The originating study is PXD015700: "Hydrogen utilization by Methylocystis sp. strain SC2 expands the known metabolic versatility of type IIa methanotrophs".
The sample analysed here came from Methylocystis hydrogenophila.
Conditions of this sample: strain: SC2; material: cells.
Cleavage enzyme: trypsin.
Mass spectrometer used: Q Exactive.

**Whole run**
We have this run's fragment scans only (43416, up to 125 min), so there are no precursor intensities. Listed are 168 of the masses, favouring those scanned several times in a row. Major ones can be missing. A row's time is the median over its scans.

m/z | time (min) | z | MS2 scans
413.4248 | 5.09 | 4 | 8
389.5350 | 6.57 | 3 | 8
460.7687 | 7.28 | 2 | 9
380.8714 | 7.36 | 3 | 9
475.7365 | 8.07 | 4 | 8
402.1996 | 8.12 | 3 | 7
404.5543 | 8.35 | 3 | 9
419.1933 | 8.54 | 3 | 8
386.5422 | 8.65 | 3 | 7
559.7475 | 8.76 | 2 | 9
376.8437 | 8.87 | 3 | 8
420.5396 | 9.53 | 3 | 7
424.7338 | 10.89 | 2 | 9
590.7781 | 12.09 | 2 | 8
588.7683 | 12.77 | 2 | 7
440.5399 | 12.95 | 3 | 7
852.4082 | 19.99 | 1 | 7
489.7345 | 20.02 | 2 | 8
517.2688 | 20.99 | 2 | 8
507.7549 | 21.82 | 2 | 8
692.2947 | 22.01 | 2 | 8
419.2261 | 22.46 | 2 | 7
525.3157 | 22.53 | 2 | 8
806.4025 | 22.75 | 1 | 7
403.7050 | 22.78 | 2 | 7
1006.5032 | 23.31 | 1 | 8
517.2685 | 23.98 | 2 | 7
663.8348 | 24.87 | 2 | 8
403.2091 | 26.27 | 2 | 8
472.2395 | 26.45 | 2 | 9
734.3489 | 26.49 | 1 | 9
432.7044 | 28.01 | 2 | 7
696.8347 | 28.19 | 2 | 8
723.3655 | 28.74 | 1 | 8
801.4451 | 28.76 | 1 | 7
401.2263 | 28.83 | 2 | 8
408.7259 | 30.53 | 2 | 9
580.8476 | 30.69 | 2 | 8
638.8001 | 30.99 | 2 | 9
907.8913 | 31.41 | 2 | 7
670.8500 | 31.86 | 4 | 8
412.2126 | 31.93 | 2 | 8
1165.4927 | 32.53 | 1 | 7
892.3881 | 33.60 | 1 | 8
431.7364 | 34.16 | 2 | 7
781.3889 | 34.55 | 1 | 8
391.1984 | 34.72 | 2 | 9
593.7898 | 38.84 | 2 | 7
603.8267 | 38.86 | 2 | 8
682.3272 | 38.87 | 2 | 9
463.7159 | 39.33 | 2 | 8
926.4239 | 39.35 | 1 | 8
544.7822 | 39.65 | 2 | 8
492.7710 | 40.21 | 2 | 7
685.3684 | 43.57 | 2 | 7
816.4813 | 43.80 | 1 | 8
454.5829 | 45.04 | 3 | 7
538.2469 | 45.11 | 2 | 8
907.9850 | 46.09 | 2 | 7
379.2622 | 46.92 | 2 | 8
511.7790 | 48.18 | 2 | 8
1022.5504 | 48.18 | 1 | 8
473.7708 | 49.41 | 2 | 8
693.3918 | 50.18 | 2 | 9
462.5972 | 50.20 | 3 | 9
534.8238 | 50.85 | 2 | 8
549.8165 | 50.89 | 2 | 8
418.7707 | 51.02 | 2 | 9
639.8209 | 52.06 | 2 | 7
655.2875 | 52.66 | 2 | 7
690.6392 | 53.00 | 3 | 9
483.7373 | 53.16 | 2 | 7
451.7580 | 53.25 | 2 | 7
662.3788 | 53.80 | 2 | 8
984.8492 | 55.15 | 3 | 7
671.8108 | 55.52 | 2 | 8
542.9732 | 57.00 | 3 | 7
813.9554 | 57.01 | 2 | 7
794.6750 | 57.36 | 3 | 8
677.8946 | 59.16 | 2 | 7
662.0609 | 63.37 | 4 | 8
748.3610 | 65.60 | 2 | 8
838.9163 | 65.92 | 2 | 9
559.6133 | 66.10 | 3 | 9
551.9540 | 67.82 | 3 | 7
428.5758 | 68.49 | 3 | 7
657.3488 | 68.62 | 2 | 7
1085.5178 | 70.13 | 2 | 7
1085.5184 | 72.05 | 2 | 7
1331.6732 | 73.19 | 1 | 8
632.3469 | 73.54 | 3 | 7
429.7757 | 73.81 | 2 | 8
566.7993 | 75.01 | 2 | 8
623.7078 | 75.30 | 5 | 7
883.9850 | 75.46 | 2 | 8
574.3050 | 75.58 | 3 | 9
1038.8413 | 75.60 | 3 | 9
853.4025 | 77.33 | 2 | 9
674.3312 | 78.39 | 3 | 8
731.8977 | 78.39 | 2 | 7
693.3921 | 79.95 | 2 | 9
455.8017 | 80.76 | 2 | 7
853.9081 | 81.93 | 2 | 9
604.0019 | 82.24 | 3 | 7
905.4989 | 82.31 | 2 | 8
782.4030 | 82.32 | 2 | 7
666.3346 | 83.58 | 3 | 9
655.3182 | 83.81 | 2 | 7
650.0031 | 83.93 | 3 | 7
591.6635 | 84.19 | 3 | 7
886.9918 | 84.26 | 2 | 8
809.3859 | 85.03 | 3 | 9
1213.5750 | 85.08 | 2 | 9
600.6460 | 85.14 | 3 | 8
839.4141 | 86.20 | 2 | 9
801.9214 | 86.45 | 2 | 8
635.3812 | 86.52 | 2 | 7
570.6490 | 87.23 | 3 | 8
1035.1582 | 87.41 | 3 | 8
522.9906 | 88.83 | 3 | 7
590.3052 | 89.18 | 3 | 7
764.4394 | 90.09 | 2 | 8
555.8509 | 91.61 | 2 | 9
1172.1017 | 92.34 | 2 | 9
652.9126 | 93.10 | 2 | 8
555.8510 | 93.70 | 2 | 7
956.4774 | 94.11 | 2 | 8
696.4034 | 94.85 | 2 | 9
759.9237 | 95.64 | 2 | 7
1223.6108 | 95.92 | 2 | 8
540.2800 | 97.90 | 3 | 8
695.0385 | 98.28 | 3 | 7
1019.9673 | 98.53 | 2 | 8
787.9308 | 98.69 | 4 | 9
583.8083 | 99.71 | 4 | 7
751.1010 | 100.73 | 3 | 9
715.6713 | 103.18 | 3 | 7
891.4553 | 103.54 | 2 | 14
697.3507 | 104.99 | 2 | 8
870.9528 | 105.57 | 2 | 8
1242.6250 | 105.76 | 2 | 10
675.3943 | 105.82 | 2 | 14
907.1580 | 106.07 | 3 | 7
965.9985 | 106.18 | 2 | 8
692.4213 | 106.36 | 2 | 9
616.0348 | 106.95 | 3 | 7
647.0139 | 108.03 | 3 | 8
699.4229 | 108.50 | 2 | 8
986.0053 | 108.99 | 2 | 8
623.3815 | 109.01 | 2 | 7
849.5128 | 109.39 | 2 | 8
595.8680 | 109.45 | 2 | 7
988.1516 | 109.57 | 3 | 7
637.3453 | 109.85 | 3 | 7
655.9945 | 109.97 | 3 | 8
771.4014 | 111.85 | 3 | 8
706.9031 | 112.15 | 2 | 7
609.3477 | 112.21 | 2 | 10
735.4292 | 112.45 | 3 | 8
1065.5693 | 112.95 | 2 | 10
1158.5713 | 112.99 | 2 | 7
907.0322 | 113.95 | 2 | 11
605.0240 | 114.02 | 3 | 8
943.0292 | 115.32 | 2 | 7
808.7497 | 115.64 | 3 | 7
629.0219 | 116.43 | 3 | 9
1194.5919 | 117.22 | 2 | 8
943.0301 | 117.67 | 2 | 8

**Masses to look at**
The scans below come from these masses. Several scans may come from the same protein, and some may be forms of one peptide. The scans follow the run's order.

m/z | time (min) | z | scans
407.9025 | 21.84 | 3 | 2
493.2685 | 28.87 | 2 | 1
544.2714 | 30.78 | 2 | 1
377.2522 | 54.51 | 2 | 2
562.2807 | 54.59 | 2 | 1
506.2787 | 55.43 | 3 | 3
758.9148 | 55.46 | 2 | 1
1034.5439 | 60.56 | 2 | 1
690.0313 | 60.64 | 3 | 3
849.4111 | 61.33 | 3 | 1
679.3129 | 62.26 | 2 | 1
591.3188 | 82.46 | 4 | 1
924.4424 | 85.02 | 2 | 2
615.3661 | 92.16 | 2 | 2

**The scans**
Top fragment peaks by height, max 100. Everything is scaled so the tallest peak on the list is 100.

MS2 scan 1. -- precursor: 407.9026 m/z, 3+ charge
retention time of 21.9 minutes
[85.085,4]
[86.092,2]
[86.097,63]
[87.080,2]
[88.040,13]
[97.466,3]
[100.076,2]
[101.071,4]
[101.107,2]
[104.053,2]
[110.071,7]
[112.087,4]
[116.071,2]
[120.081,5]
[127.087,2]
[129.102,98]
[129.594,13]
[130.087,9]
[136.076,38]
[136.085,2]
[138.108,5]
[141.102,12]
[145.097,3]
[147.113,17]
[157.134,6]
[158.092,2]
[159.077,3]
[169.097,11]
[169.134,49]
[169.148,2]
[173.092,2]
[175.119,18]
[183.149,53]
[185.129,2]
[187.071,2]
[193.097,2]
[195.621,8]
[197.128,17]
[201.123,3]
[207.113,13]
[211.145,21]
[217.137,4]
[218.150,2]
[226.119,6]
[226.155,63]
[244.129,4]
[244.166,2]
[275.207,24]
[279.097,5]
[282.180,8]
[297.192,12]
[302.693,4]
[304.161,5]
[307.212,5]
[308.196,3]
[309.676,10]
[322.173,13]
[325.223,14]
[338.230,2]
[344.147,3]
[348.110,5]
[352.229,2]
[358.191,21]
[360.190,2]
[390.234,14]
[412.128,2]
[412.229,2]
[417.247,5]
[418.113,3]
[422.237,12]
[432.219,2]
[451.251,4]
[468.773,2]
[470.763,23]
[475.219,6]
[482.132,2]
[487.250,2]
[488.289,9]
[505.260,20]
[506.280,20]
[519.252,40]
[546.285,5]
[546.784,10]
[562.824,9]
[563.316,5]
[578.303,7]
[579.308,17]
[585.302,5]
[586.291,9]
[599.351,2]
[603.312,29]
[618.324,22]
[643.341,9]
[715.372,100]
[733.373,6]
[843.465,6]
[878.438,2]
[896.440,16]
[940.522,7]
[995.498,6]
Annotation:
- y1 +R, 175.119
- y2 +E, 304.161
- y3 +Q, 432.219
- y4 +S, 519.252
- y5 +V, 618.324
- y6 +P, 715.372
- y6 2+, 358.191
- y7 +K, 843.465
- y7 2+, 422.237
- y8 +P, 940.522
- y8 2+, 470.763
- y9 2+ +A, 506.280
- y10 2+ +L, 562.824
- b2 +PL, 211.145
- b3 +A, 282.180
- b6 2+ +PKP, 302.693
- b7 2+ +V, 352.229
- y1-NH3, 158.092
- a2, 183.149
- int. APK, 297.192
- int. KPV, 325.223
- imm L/I, 86.097
- imm Q, 101.071
- imm K, 101.107
- imm R-NH3, 112.087
First choice: PLAPKPVSQER, probability 99%
From: YcaO domain-containing protein (EHO51_01070, A0A3G8M366, Methylocystis rosea)

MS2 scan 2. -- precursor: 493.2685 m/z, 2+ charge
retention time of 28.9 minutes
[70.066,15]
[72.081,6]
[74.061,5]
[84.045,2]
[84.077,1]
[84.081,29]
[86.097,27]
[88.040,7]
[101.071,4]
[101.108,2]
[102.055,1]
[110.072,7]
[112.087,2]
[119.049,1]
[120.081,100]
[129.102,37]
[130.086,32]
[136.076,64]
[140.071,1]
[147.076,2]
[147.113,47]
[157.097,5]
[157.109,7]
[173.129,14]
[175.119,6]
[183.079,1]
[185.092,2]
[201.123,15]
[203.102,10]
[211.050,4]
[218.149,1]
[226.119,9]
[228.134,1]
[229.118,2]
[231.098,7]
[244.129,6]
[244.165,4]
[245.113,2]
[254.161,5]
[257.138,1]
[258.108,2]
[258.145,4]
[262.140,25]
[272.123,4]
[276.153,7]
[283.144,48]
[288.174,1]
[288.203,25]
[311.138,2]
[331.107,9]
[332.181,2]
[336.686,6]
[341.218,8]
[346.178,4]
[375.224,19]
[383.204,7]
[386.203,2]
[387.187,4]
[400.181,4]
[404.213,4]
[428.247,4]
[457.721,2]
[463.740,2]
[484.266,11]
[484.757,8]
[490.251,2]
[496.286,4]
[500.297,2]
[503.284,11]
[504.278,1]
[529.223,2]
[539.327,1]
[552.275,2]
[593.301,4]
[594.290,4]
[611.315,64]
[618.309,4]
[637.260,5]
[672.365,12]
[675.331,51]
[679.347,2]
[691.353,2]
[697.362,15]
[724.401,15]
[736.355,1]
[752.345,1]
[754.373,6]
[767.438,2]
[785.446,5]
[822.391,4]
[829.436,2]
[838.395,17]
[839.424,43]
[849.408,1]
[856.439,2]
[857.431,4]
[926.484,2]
Annotation:
- y1 +K, 147.113
- y2 +D, 262.140
- y3 +L, 375.224
- y4 +D, 490.251
- y7 +PEI, 829.436
- b2 +RP, 254.161
- b3 +E, 383.204
- b4 +I, 496.286
- b5 +D, 611.315
- b6 +L, 724.401
- b7 +D, 839.424
- y1-H2O, 129.102
- y1-NH3, 130.086
- y2-H2O, 244.129
- y2-NH3, 245.113
- b5-H2O, 593.301
- b5-NH3, 594.290
- prec-H2O 2+, 484.266
- prec-NH3 2+, 484.757
- imm P, 70.066
- imm E-H2O, 84.045
- imm K-NH3, 84.081
- imm L/I, 86.097
- imm D, 88.040
- imm K, 101.108
- imm E, 102.055
- imm R-NH3, 112.087
First choice: RPEIDLDK, probability 99%
From: YcaO domain-containing protein (EHO51_01070, A0A3G8M366, Methylocystis rosea)
Another precursor seems to contribute: FYGDVQEK, charge 2, m/z 493.23; its peaks: y2 276.153, b2 311.138, y3 404.213, y4 503.284, y5 618.309, y6 675.331, y7 838.395

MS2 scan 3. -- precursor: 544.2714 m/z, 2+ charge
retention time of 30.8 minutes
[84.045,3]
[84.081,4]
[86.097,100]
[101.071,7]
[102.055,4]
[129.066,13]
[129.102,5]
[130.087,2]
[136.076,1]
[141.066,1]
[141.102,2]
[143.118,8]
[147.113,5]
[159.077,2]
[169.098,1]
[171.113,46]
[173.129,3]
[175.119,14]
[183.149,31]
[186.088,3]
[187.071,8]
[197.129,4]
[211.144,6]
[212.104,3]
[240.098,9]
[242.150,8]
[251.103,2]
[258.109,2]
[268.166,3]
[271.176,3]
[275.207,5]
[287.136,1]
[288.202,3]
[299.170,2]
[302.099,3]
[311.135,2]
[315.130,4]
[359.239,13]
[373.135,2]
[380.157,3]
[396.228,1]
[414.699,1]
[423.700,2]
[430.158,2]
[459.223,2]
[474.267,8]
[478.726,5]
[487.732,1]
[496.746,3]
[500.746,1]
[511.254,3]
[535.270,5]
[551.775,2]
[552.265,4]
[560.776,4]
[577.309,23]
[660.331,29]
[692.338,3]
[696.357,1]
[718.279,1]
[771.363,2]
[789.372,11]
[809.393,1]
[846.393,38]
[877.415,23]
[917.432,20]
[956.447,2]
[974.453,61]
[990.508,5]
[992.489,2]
Annotation:
- y1 +R, 175.119
- y2 +I, 288.202
- y3 +A, 359.239
- y4 +D, 474.267
- y6 +DA, 660.331
- y7 +E, 789.372
- y8 +G, 846.393
- y8 2+, 423.700
- y9 +A, 917.432
- y9 2+, 459.223
- y10 +G, 974.453
- y10 2+, 487.732
- b2 +IG, 171.113
- b3 +A, 242.150
- b4 +G, 299.170
- y2-NH3, 271.176
- y7-H2O, 771.363
- y8-H2O 2+, 414.699
- y10-H2O, 956.447
- y10-H2O 2+, 478.726
- a2, 143.118
- prec-H2O 2+, 535.270
- int. GA-CO, 101.071
- int. GA, 129.066
- int. GE-CO, 159.077
- int. GAG, 186.088
- int. GE, 187.071
- int. AGE-H2O, 240.098
- int. AGE, 258.109
- int. GED, 302.099
- int. GAGE, 315.130
- int. AGED, 373.135
- imm E-H2O, 84.045
- imm L/I, 86.097
- imm E, 102.055
First choice: IGAGEDADAIR, probability 99%
From: YcaO domain-containing protein (EHO51_01070, A0A3G8M366, Methylocystis rosea)

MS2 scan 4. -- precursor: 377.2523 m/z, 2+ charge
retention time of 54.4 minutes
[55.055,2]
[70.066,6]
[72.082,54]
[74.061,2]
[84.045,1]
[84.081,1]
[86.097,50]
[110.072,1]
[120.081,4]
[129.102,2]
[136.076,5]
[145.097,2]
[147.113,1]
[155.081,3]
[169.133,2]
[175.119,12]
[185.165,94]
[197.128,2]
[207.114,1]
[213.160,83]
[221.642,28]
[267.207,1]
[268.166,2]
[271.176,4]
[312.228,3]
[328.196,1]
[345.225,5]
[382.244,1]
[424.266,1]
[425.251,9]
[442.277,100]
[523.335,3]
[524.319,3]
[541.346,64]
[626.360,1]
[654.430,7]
Annotation:
- y1 +R, 175.119
- y3 +GL, 345.225
- y4 +P, 442.277
- y4 2+, 221.642
- y5 +V, 541.346
- y5 2+, 271.176
- y6 +I, 654.430
- b2 +VI, 213.160
- b3 +V, 312.228
- y3-NH3, 328.196
- y4-H2O, 424.266
- y4-NH3, 425.251
- y5-NH3, 524.319
- a2, 185.165
- int. PG, 155.081
- int. VP-CO, 169.133
- int. VP, 197.128
- int. PGL, 268.166
- imm P, 70.066
- imm V, 72.082
- imm L/I, 86.097
First choice: VIVPGLR, probability 99%
From: YcaO domain-containing protein (EHO51_01070, A0A3G8M366, Methylocystis rosea)

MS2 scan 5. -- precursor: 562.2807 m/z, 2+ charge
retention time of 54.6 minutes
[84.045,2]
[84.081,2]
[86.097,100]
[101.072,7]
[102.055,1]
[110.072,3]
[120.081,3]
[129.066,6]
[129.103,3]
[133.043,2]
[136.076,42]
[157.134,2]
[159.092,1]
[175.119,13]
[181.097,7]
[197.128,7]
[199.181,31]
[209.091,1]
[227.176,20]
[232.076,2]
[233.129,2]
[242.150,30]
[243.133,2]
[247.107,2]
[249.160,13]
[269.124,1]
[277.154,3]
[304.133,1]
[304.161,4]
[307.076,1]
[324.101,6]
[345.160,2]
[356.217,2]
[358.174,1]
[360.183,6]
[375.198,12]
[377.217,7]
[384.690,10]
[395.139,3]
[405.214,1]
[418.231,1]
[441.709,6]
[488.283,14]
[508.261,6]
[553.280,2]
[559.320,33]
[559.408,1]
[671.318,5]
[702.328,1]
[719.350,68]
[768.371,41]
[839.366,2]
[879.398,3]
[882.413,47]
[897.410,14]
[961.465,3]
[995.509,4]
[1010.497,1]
Annotation:
- y1 +R, 175.119
- y2 +E, 304.161
- y3 +A, 375.198
- y4 +L, 488.283
- y5 +A, 559.320
- y6 +C(+57.02), 719.350
- y6 2+, 360.183
- y7 +Y, 882.413
- y7 2+, 441.709
- b2 +GA, 129.066
- b3 +L, 242.150
- b4 +Y, 405.214
- y3-NH3, 358.174
- y6-NH3, 702.328
- a2, 101.072
- prec-H2O 2+, 553.280
- int. C(+57.02)A, 232.076
- int. LY-CO, 249.160
- int. LY, 277.154
- int. YC(+57.02), 324.101
- int. C(+57.02)AL, 345.160
- int. YC(+57.02)A, 395.139
- imm E-H2O, 84.045
- imm L/I, 86.097
- imm E, 102.055
- imm C(cam), 133.043
- imm Y, 136.076
First choice: GALYC(+57.02)ALAER, probability 99%
From: YcaO domain-containing protein (EHO51_01070, A0A3G8M366, Methylocystis rosea)
Another precursor seems to contribute: LLEPYMTTR, charge 2, m/z 562.30; its peaks: b2 227.176, b3 356.217, y3 377.217, y5 671.318, y6 768.371, y7 897.410, y8 1010.497

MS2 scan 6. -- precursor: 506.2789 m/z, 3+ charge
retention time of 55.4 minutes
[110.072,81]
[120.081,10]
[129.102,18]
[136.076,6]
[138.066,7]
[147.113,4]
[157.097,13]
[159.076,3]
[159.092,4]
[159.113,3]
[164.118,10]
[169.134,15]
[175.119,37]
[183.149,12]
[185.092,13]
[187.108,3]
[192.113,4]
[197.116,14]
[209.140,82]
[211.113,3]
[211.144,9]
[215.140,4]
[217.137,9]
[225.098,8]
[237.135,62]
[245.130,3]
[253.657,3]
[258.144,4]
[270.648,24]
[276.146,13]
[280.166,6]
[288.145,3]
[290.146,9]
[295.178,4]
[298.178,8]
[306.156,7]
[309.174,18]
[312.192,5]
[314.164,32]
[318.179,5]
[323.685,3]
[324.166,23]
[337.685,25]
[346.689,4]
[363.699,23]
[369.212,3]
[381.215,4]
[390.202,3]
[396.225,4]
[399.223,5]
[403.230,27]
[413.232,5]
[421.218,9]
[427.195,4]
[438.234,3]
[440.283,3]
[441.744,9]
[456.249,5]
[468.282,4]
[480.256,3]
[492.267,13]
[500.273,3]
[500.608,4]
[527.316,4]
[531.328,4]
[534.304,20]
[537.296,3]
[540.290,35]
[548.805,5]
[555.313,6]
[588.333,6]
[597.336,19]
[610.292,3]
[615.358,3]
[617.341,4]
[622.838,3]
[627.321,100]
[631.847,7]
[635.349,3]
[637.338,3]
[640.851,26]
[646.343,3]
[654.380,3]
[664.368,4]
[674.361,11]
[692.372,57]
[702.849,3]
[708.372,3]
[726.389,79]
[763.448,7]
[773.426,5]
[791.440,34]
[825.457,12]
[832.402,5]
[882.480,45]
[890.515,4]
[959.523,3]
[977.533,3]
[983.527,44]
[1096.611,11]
Annotation:
- y1 +R, 175.119
- y2 +D, 290.146
- y3 +L, 403.230
- y4 +H, 540.290
- y4 2+, 270.648
- y5 +S, 627.321
- y5 2+, 314.164
- y6 +V, 726.389
- y6 2+, 363.699
- y7 +V, 825.457
- y7 2+, 413.232
- y8 +G, 882.480
- y8 2+, 441.744
- y9 +T, 983.527
- y9 2+, 492.267
- y10 +L, 1096.611
- y10 2+, 548.805
- y11 2+ +P, 597.336
- y12 2+ +S, 640.851
- b2 +HV, 237.135
- b3 +S, 324.166
- b4 +P, 421.218
- b4 2+, 211.113
- b5 +L, 534.304
- b6 +T, 635.349
- b6 2+, 318.179
- b7 +G, 692.372
- b7 2+, 346.689
- b8 +V, 791.440
- b8 2+, 396.225
- b9 +V, 890.515
- b10 +S, 977.533
- y5-NH3, 610.292
- y6-H2O, 708.372
- y11-H2O 2+, 588.333
- y12-H2O 2+, 631.847
- b3-H2O, 306.156
- b6-H2O, 617.341
- b6-H2O 2+, 309.174
- b7-H2O, 674.361
- b7-H2O 2+, 337.685
- b8-H2O, 773.426
- b10-H2O, 959.523
- a2, 209.140
- a8, 763.448
- prec-H2O 3+, 500.273
- prec-NH3 3+, 500.608
- int. GV-CO, 129.102
- int. GV, 157.097
- int. TG, 159.076
- int. VS-CO, 159.113
- int. PL-CO, 183.149
- int. SP, 185.092
- int. VS, 187.108
- int. PL, 211.144
- int. LT, 215.140
- int. SH, 225.098
- int. TGV, 258.144
- int. SPL-H2O, 280.166
- int. SPL, 298.178
- int. PLT, 312.192
- int. PLTG, 369.212
- int. SPLT, 399.223
- int. PLTGV, 468.282
- imm H, 110.072
First choice: HVSPLTGVVSHLDR, probability 99%
From: YcaO domain-containing protein (EHO51_01070, A0A3G8M366, Methylocystis rosea)

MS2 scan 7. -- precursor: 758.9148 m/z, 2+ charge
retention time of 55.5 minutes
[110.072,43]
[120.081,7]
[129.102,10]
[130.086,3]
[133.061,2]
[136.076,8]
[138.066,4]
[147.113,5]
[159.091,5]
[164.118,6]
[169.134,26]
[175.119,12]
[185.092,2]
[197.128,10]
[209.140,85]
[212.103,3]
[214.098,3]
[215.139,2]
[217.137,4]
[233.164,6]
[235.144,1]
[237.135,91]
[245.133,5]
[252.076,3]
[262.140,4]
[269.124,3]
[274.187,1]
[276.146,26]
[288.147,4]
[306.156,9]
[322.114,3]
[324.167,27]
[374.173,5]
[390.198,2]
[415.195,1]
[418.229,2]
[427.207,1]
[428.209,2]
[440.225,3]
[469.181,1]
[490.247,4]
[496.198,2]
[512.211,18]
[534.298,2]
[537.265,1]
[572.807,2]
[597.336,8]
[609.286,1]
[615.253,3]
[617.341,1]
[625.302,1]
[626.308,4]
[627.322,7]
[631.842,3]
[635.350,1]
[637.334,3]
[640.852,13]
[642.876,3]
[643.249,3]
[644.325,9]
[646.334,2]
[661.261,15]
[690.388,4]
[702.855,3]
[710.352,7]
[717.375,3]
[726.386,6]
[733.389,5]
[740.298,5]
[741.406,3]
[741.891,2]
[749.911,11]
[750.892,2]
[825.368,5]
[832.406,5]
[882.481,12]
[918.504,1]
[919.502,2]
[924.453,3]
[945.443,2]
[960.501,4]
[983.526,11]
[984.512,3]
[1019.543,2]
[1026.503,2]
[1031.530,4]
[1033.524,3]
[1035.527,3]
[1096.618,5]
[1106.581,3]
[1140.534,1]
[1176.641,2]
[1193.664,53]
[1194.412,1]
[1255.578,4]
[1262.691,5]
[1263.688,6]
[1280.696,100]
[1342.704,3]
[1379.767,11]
Same neutral mass as scan 6, at another charge and at about the same time. Recurring here: that scan's y1, y5, y6, y8, y9, y10, y11 2+ and y12 2+.
Annotation:
- y1 +R, 175.119
- y5, 627.322
- y6 +V, 726.386
- y8 +GV, 882.481
- y9 +T, 983.526
- y10 +L, 1096.618
- y11 +P, 1193.664
- y11 2+, 597.336
- y12 +S, 1280.696
- y12 2+, 640.852
- y13 +V, 1379.767
- y13 2+, 690.388
- b2 +HV, 237.135
- b3 +S, 324.167
- b5 +PL, 534.298
- b6 +T, 635.350
- b13, 1342.704
- y11-NH3, 1176.641
- y12-H2O, 1262.691
- y12-H2O 2+, 631.842
- b3-H2O, 306.156
- b6-H2O, 617.341
- a2, 209.140
- prec-H2O 2+, 749.911
- int. SP, 185.092
- int. LT-H2O, 197.128
- int. LT, 215.139
- imm H, 110.072
- y12-H2O iso1, 1263.688
First choice: HVSPLTGVVSHLDR, probability 99%
From: YcaO domain-containing protein (EHO51_01070, A0A3G8M366, Methylocystis rosea)

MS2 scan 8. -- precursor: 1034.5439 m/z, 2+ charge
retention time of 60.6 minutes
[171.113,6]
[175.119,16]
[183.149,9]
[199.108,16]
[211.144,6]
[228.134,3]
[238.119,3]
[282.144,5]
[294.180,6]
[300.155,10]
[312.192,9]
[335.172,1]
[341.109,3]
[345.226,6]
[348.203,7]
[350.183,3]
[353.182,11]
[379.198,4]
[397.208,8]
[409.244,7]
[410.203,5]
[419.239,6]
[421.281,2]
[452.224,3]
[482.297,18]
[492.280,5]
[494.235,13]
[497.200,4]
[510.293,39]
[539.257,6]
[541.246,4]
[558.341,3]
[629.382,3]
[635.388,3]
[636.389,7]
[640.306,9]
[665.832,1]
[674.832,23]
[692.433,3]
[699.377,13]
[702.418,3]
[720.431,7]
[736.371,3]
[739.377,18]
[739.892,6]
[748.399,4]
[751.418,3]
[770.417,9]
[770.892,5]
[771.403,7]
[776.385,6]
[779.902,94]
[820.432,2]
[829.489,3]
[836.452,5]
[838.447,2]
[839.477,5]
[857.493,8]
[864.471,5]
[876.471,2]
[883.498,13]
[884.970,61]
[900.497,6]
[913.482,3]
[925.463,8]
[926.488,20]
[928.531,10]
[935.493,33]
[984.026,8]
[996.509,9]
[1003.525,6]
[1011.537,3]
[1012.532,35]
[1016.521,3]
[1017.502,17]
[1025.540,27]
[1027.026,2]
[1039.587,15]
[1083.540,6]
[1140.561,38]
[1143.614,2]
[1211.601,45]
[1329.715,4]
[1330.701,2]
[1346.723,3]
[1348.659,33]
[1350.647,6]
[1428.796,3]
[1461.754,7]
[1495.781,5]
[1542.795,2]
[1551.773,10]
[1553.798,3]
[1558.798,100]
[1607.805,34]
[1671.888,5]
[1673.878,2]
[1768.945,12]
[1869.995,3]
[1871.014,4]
Annotation:
- y1 +R, 175.119
- y4 +GGY, 452.224
- y5 +S, 539.257
- y6 +T, 640.306
- y7 +V, 739.377
- y8 +V, 838.447
- y9 +S, 925.463
- y10 +A, 996.509
- y11 +S, 1083.540
- y12 +G, 1140.561
- y13 +A, 1211.601
- y14 +H, 1348.659
- y14 2+, 674.832
- y15 +L, 1461.754
- y16 +P, 1558.798
- y16 2+, 779.902
- y17 +I, 1671.888
- y17 2+, 836.452
- y18 +P, 1768.945
- y18 2+, 884.970
- y19 +T, 1869.995
- y19 2+, 935.493
- y20 2+ +P, 984.026
- b2 +TP, 199.108
- b3 +T, 300.155
- b4 +P, 397.208
- b5 +I, 510.293
- b7 +PL, 720.431
- b8 +H, 857.493
- b9 +A, 928.531
- b12 +GSA, 1143.614
- b14 +SV, 1329.715
- b15 +V, 1428.796
- b18 +TSG, 1673.878
- y8-H2O, 820.432
- y14-H2O 2+, 665.832
- y16-H2O 2+, 770.892
- y18-NH3 2+, 876.471
- y19-H2O 2+, 926.488
- b3-H2O, 282.144
- b4-H2O, 379.198
- b5-H2O, 492.280
- b7-H2O, 702.418
- b8-H2O, 839.477
- a2, 171.113
- a5, 482.297
- a7, 692.433
- a8, 829.489
- prec-H2O 2+, 1025.540
- int. PI-CO, 183.149
- int. PI, 211.144
- int. TPI-H2O, 294.180
- int. TPI, 312.192
- int. PLH, 348.203
- int. PTPI, 409.244
- int. PLHA, 419.239
- int. PIPL, 421.281
- int. PIPLH, 558.341
- y19 iso1, 1871.014
First choice: TPTPIPLHAGSASVVTSGGYR, probability 99%
From: YcaO domain-containing protein (EHO51_01070, A0A3G8M366, Methylocystis rosea)

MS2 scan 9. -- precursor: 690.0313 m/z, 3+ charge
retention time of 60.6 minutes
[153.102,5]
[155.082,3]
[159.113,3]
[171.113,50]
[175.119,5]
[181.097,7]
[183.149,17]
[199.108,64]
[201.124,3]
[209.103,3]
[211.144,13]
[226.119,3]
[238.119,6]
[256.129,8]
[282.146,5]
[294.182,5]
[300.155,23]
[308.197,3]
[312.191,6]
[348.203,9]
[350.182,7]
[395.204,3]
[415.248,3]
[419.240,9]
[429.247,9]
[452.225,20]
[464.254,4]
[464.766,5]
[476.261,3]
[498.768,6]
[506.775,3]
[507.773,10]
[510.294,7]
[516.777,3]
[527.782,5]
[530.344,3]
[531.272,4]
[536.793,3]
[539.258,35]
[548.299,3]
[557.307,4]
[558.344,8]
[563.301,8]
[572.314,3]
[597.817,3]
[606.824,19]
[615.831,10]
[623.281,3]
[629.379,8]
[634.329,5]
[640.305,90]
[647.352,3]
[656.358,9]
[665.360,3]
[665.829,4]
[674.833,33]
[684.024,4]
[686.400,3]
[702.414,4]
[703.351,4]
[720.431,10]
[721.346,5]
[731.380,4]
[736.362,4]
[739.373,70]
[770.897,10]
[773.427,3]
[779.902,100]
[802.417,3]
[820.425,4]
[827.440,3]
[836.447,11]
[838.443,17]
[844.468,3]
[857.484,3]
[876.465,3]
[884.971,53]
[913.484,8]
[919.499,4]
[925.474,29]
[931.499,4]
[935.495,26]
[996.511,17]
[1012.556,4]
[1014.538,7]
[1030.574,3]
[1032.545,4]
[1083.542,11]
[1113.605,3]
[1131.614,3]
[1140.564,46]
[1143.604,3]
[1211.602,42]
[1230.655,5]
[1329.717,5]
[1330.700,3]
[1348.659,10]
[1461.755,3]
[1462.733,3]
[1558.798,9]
Same neutral mass as scan 8, in a different charge state and at about the same time. Recurring here: that scan's y14, y14 2+, y15, y16, y16 2+, y17 2+, y18 2+ and y19 2+.
Annotation:
- y1 +R, 175.119
- y3 +GY, 395.204
- y4 +G, 452.225
- y5 +S, 539.258
- y6 +T, 640.305
- y7 +V, 739.373
- y8 +V, 838.443
- y9 +S, 925.474
- y10 +A, 996.511
- y11 +S, 1083.542
- y12 +G, 1140.564
- y13 +A, 1211.602
- y14 +H, 1348.659
- y14 2+, 674.833
- y15 +L, 1461.755
- y15 2+, 731.380
- y16 +P, 1558.798
- y16 2+, 779.902
- y17 2+ +I, 836.447
- y18 2+ +P, 884.971
- y19 2+ +T, 935.495
- b2 +TP, 199.108
- b3 +T, 300.155
- b5 +PI, 510.294
- b7 +PL, 720.431
- b8 +H, 857.484
- b8 2+, 429.247
- b9 2+ +A, 464.766
- b11 2+ +GS, 536.793
- b12 2+ +A, 572.314
- b13 +S, 1230.655
- b13 2+, 615.831
- b14 +V, 1329.717
- b14 2+, 665.360
- y6-NH3, 623.281
- y8-H2O, 820.425
- y14-H2O 2+, 665.829
- y16-H2O 2+, 770.897
- y17-H2O 2+, 827.440
- y18-NH3 2+, 876.465
- b2-H2O, 181.097
- b3-H2O, 282.146
- b7-H2O, 702.414
- b12-H2O 2+, 563.301
- b13-H2O 2+, 606.824
- b14-H2O 2+, 656.358
- a2, 171.113
- prec-H2O 3+, 684.024
- int. PI-CO, 183.149
- int. VT, 201.124
- int. HA, 209.103
- int. PI, 211.144
- int. TPI-H2O, 294.182
- int. PIP, 308.197
- int. TPI, 312.191
- int. PLH, 348.203
- int. PLHA, 419.240
- int. PLHAG, 476.261
- int. PIPLH, 558.344
- int. PIPLHA, 629.379
First choice: TPTPIPLHAGSASVVTSGGYR, probability 99%
From: YcaO domain-containing protein (EHO51_01070, A0A3G8M366, Methylocystis rosea)

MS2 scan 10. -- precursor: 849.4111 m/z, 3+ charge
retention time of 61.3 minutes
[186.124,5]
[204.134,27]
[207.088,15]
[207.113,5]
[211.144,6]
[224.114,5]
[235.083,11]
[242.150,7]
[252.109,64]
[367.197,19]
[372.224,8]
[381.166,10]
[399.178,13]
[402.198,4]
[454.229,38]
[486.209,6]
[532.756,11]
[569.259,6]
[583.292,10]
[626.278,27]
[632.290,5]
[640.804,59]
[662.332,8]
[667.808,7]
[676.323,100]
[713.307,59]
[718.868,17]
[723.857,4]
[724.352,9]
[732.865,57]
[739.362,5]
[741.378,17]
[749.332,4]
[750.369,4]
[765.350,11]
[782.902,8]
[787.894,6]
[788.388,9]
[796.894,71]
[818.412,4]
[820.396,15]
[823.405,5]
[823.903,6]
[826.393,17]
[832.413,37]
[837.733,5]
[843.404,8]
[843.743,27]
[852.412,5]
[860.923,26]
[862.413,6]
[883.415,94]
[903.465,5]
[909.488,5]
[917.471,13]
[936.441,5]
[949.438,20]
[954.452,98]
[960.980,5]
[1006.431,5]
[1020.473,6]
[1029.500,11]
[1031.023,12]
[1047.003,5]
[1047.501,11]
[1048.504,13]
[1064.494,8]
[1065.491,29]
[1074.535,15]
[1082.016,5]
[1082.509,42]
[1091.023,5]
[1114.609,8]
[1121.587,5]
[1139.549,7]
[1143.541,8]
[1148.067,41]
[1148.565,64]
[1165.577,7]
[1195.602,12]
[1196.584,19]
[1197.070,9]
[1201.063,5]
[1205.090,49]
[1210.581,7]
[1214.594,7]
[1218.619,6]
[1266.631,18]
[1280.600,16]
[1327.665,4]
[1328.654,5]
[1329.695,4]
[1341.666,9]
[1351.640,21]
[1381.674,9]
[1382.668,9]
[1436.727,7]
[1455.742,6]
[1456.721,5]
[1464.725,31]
Annotation:
- y2 +GK, 204.134
- y3 +Y, 367.197
- y4 +S, 454.229
- y5 +D, 569.259
- y6 +G, 626.278
- y7 +S, 713.307
- y8 +L, 826.393
- y9 +G, 883.415
- y10 +A, 954.452
- y11 +Q, 1082.509
- y12 +L, 1195.602
- y13 +A, 1266.631
- y20 2+, 1031.023
- y21 2+ +S, 1074.535
- y22 2+ +F, 1148.067
- y23 2+ +N, 1205.090
- b2 +HN, 252.109
- b3 +F, 399.178
- b4 +S, 486.209
- b6 +PR, 739.362
- b10, 1165.577
- b10 2+, 583.292
- b11 +D, 1280.600
- b11 2+, 640.804
- b12 +A, 1351.640
- b12 2+, 676.323
- b13 +L, 1464.725
- b13 2+, 732.865
- b14 2+ +Q, 796.894
- b15 2+ +A, 832.413
- b16 2+ +G, 860.923
- b17 2+ +L, 917.471
- b18 2+ +S, 960.980
- b20 2+ +GD, 1047.003
- y2-H2O, 186.124
- y10-H2O, 936.441
- y11-H2O, 1064.494
- y11-NH3, 1065.491
- y11-H2O 2+, 532.756
- y22-NH3 2+, 1139.549
- y23-NH3 2+, 1196.584
- b2-NH3, 235.083
- b3-H2O, 381.166
- b7-H2O, 818.412
- b9-H2O, 1048.504
- b11-NH3 2+, 632.290
- b12-NH3 2+, 667.808
- b13-H2O 2+, 723.857
- b13-NH3 2+, 724.352
- b14-H2O 2+, 787.894
- b14-NH3 2+, 788.388
- b15-H2O 2+, 823.405
- b15-NH3 2+, 823.903
- b16-NH3 2+, 852.412
- b21-NH3 2+, 1082.016
- a2, 224.114
- a13, 1436.727
- prec-H2O 3+, 843.404
- prec-NH3 3+, 843.743
- int. LQ, 242.150
- b20 2+ iso1, 1047.501
- y22 2+ iso1, 1148.565
First choice: HNFSPRPETVDALQAGLSGDSYGK, probability 99%
From: YcaO domain-containing protein (EHO51_01070, A0A3G8M366, Methylocystis rosea)
Another precursor seems to contribute: GVC(+57.02)YGLVEPAYEQGR, charge 2, m/z 849.40; its peaks: y7 820.396, y8 949.438, y11 1218.619, y12 1381.674

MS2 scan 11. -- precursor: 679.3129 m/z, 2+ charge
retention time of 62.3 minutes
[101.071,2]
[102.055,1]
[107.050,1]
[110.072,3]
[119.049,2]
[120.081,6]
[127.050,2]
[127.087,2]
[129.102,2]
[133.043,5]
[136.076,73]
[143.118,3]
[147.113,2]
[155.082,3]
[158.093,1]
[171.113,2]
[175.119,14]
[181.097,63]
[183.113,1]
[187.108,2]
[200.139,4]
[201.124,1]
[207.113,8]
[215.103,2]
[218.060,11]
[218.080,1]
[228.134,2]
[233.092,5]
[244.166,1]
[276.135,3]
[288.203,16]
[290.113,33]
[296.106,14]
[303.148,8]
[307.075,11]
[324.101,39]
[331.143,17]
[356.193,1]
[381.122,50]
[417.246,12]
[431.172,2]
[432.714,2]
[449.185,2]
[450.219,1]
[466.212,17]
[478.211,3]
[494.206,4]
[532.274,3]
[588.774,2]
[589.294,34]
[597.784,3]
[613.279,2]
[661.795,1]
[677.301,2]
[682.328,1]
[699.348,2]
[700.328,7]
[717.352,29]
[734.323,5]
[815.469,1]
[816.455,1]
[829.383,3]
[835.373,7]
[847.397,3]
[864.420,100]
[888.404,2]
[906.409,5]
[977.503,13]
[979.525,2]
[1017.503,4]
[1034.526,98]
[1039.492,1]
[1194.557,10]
Annotation:
- y1 +R, 175.119
- y2 +I, 288.203
- y3 +E, 417.246
- y4 +D, 532.274
- y5 +G, 589.294
- y6 +Q, 717.352
- y7 +F, 864.420
- y7 2+, 432.714
- y8 +I, 977.503
- y9 +G, 1034.526
- y10 +C(+57.02), 1194.557
- y10 2+, 597.784
- b2 +YC(+57.02), 324.101
- b3 +G, 381.122
- b4 +I, 494.206
- y1-NH3, 158.093
- y6-H2O, 699.348
- y6-NH3, 700.328
- y7-NH3, 847.397
- y9-NH3, 1017.503
- y10-H2O 2+, 588.774
- a2, 296.106
- a4, 466.212
- int. GI-CO, 143.118
- int. GI, 171.113
- int. C(+57.02)G, 218.060
- int. FQ, 276.135
- int. C(+57.02)GI, 331.143
- int. C(+57.02)GIF, 478.211
- imm Q, 101.071
- imm E, 102.055
- imm F, 120.081
- imm C(cam), 133.043
- imm Y, 136.076
First choice: YC(+57.02)GIFQGDEIR, probability 99%
From: YcaO domain-containing protein (EHO51_01070, A0A3G8M366, Methylocystis rosea)

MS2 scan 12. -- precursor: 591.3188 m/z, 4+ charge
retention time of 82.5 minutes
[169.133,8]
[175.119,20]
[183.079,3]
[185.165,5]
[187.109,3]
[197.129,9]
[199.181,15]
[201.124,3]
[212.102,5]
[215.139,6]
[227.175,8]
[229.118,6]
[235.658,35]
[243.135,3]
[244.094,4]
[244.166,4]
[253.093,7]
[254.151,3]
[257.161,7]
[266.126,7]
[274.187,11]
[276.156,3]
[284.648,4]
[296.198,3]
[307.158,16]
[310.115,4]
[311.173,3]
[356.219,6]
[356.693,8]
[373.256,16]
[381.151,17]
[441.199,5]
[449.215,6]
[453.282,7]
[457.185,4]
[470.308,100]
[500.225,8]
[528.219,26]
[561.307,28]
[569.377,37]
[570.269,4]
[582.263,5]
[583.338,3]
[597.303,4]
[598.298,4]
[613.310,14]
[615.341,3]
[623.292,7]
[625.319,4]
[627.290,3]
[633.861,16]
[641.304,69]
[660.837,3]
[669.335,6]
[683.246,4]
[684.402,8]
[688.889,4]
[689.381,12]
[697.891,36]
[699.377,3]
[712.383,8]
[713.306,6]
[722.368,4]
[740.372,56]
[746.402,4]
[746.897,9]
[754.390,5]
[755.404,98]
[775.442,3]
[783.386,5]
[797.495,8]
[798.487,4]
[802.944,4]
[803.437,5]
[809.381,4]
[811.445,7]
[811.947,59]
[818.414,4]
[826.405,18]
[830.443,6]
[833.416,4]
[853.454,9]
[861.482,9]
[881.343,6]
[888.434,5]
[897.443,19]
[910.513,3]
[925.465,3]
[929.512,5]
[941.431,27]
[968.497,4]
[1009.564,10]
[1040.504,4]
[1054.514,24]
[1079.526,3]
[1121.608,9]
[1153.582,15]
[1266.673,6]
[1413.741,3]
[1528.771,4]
Annotation:
- y1 +R, 175.119
- y2 +V, 274.187
- y3 +V, 373.256
- y4 +P, 470.308
- y4 2+, 235.658
- y5 +V, 569.377
- y6 +D, 684.402
- y7 +I, 797.495
- y9 +PD, 1009.564
- y10 2+ +R, 583.338
- y11 2+ +T, 633.861
- y12 2+ +Q, 697.891
- y13 2+ +D, 755.404
- y14 2+ +L, 811.947
- y15 2+ +V, 861.482
- b3 +AGH, 266.126
- b4 +D, 381.151
- b5 +F, 528.219
- b6 +L, 641.304
- b7 +V, 740.372
- b8 +L, 853.454
- b14 2+, 783.386
- b16 2+ +ID, 897.443
- y2-NH3, 257.161
- y4-NH3, 453.282
- y12-H2O 2+, 688.889
- y12-NH3 2+, 689.381
- y13-H2O 2+, 746.402
- y13-NH3 2+, 746.897
- y14-H2O 2+, 802.944
- y14-NH3 2+, 803.437
- b6-H2O, 623.292
- b7-H2O, 722.368
- b16-H2O 2+, 888.434
- a5, 500.225
- a6, 613.310
- a7, 712.383
- int. VP-CO, 169.133
- int. VP, 197.129
- int. LD-CO, 201.124
- int. LD, 229.118
- int. DQ, 244.094
- int. HD, 253.093
- int. VPV, 296.198
- int. GHD, 310.115
- int. PDID, 441.199
- int. GHDF, 457.185
First choice: AGHDFLVLDQTRPDIDVPVVR, probability 99%
From: YcaO domain-containing protein (EHO51_01070, A0A3G8M366, Methylocystis rosea)

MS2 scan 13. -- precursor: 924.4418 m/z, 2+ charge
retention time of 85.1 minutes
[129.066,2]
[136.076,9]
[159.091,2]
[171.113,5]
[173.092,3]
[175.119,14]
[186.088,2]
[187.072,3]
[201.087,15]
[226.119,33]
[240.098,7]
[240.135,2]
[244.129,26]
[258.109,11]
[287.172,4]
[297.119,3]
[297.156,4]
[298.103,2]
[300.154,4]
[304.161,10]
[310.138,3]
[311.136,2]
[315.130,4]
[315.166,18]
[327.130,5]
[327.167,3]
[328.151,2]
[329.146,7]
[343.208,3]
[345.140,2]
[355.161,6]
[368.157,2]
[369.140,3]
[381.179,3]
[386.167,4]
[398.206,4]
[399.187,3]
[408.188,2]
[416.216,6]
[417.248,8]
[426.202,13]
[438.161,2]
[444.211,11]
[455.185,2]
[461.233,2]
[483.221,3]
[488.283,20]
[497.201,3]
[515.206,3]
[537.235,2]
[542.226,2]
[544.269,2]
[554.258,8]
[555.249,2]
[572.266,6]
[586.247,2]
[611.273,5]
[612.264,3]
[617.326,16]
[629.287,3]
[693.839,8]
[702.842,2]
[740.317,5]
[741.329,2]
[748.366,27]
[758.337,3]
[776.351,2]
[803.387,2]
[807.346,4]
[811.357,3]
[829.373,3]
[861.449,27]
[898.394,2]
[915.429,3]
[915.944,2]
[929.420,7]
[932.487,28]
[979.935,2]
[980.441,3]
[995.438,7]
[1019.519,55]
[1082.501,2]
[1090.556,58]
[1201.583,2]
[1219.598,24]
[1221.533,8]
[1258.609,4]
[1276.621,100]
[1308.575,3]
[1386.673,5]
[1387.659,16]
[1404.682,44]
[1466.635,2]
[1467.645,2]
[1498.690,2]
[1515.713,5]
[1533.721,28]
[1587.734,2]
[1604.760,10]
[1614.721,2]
Annotation:
- y1 +R, 175.119
- y2 +E, 304.161
- y3 +I, 417.248
- y4 +A, 488.283
- y5 +E, 617.326
- y6 +M, 748.366
- y7 +L, 861.449
- y8 +A, 932.487
- y9 +S, 1019.519
- y10 +A, 1090.556
- y11 +E, 1219.598
- y12 +G, 1276.621
- y13 +Q, 1404.682
- y13 2+, 702.842
- y14 +E, 1533.721
- y15 +A, 1604.760
- b3 +GSV, 244.129
- b4 +A, 315.166
- b5 +E, 444.211
- b6 +Q, 572.266
- b7 +G, 629.287
- b8 +E, 758.337
- b9 +A, 829.373
- y11-H2O, 1201.583
- y12-H2O, 1258.609
- y13-H2O, 1386.673
- y13-NH3, 1387.659
- y13-H2O 2+, 693.839
- y14-H2O, 1515.713
- y15-NH3, 1587.734
- b3-H2O, 226.119
- b4-H2O, 297.156
- b5-H2O, 426.202
- b6-H2O, 554.258
- b7-H2O, 611.273
- b7-NH3, 612.264
- b8-H2O, 740.317
- b9-H2O, 811.357
- b10-H2O, 898.394
- b12-H2O, 1082.501
- a4, 287.172
- a5, 416.216
- a6, 544.269
- int. VA, 171.113
- int. AE-CO, 173.092
- int. QG, 186.088
- int. GE, 187.072
- int. AE, 201.087
- int. EQ-H2O, 240.098
- int. EQ, 258.109
- int. EQG-H2O, 297.119
- int. VAE, 300.154
- int. AEQ-H2O, 311.136
- int. EQG, 315.130
- int. AEQ, 329.146
- int. GEAS, 345.140
- int. AEQG, 386.167
First choice: GSVAEQGEASALMEAIER, probability 99%
From: YcaO domain-containing protein (EHO51_01070, A0A3G8M366, Methylocystis rosea)

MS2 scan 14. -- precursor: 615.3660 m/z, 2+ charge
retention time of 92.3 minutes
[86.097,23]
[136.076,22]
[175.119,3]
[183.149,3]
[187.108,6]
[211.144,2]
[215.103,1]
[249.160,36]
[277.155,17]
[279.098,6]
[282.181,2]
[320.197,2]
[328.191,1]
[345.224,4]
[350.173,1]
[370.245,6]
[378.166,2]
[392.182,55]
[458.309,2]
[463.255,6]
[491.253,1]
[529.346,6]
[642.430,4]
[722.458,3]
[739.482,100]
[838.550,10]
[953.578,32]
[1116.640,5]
Annotation:
- y1 +R, 175.119
- y3 +GL, 345.224
- y4 +L, 458.309
- y5 +A, 529.346
- y6 +I, 642.430
- y7 +P, 739.482
- y7 2+, 370.245
- y8 +V, 838.550
- y9 +D, 953.578
- y10 +Y, 1116.640
- b2 +LY, 277.155
- b3 +D, 392.182
- b4 +V, 491.253
- y7-NH3, 722.458
- a2, 249.160
- a4, 463.255
- int. PI-CO, 183.149
- int. DV-CO, 187.108
- int. PI, 211.144
- int. DV, 215.103
- int. YD, 279.098
- int. PIA, 282.181
- int. YDV, 378.166
- imm L/I, 86.097
- imm Y, 136.076
First choice: LYDVPIALGLR, probability 99%
From: YcaO domain-containing protein (EHO51_01070, A0A3G8M366, Methylocystis rosea)

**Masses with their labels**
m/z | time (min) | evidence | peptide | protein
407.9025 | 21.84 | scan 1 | PLAPKPVSQER | YcaO domain-containing protein (A0A3G8M366)
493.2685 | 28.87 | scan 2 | RPEIDLDK | YcaO domain-containing protein (A0A3G8M366)
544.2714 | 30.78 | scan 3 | IGAGEDADAIR | YcaO domain-containing protein (A0A3G8M366)
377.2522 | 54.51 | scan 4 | VIVPGLR | YcaO domain-containing protein (A0A3G8M366)
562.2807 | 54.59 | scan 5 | GALYC(+57.02)ALAER | YcaO domain-containing protein (A0A3G8M366)
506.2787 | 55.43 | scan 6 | HVSPLTGVVSHLDR | YcaO domain-containing protein (A0A3G8M366)
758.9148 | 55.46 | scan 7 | HVSPLTGVVSHLDR | YcaO domain-containing protein (A0A3G8M366)
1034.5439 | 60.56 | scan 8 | TPTPIPLHAGSASVVTSGGYR | YcaO domain-containing protein (A0A3G8M366)
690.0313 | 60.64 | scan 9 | TPTPIPLHAGSASVVTSGGYR | YcaO domain-containing protein (A0A3G8M366)
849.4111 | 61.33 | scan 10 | HNFSPRPETVDALQAGLSGDSYGK | YcaO domain-containing protein (A0A3G8M366)
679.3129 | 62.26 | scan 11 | YC(+57.02)GIFQGDEIR | YcaO domain-containing protein (A0A3G8M366)
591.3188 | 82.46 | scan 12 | AGHDFLVLDQTRPDIDVPVVR | YcaO domain-containing protein (A0A3G8M366)
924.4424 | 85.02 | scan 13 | GSVAEQGEASALMEAIER | YcaO domain-containing protein (A0A3G8M366)
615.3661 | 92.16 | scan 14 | LYDVPIALGLR | YcaO domain-containing protein (A0A3G8M366)

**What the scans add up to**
- Scans 1, 2, 3, 4, 5, 6, 7, 8, 9, 10, 11, 12, 13 and 14: 12 peptides of YcaO domain-containing protein (EHO51_01070, A0A3G8M366, Methylocystis rosea). These scans cover residues 8-18, 52-72, 310-330, 344-357, 372-424, 546-553, 691-718 and 729-739 of its 755 residues.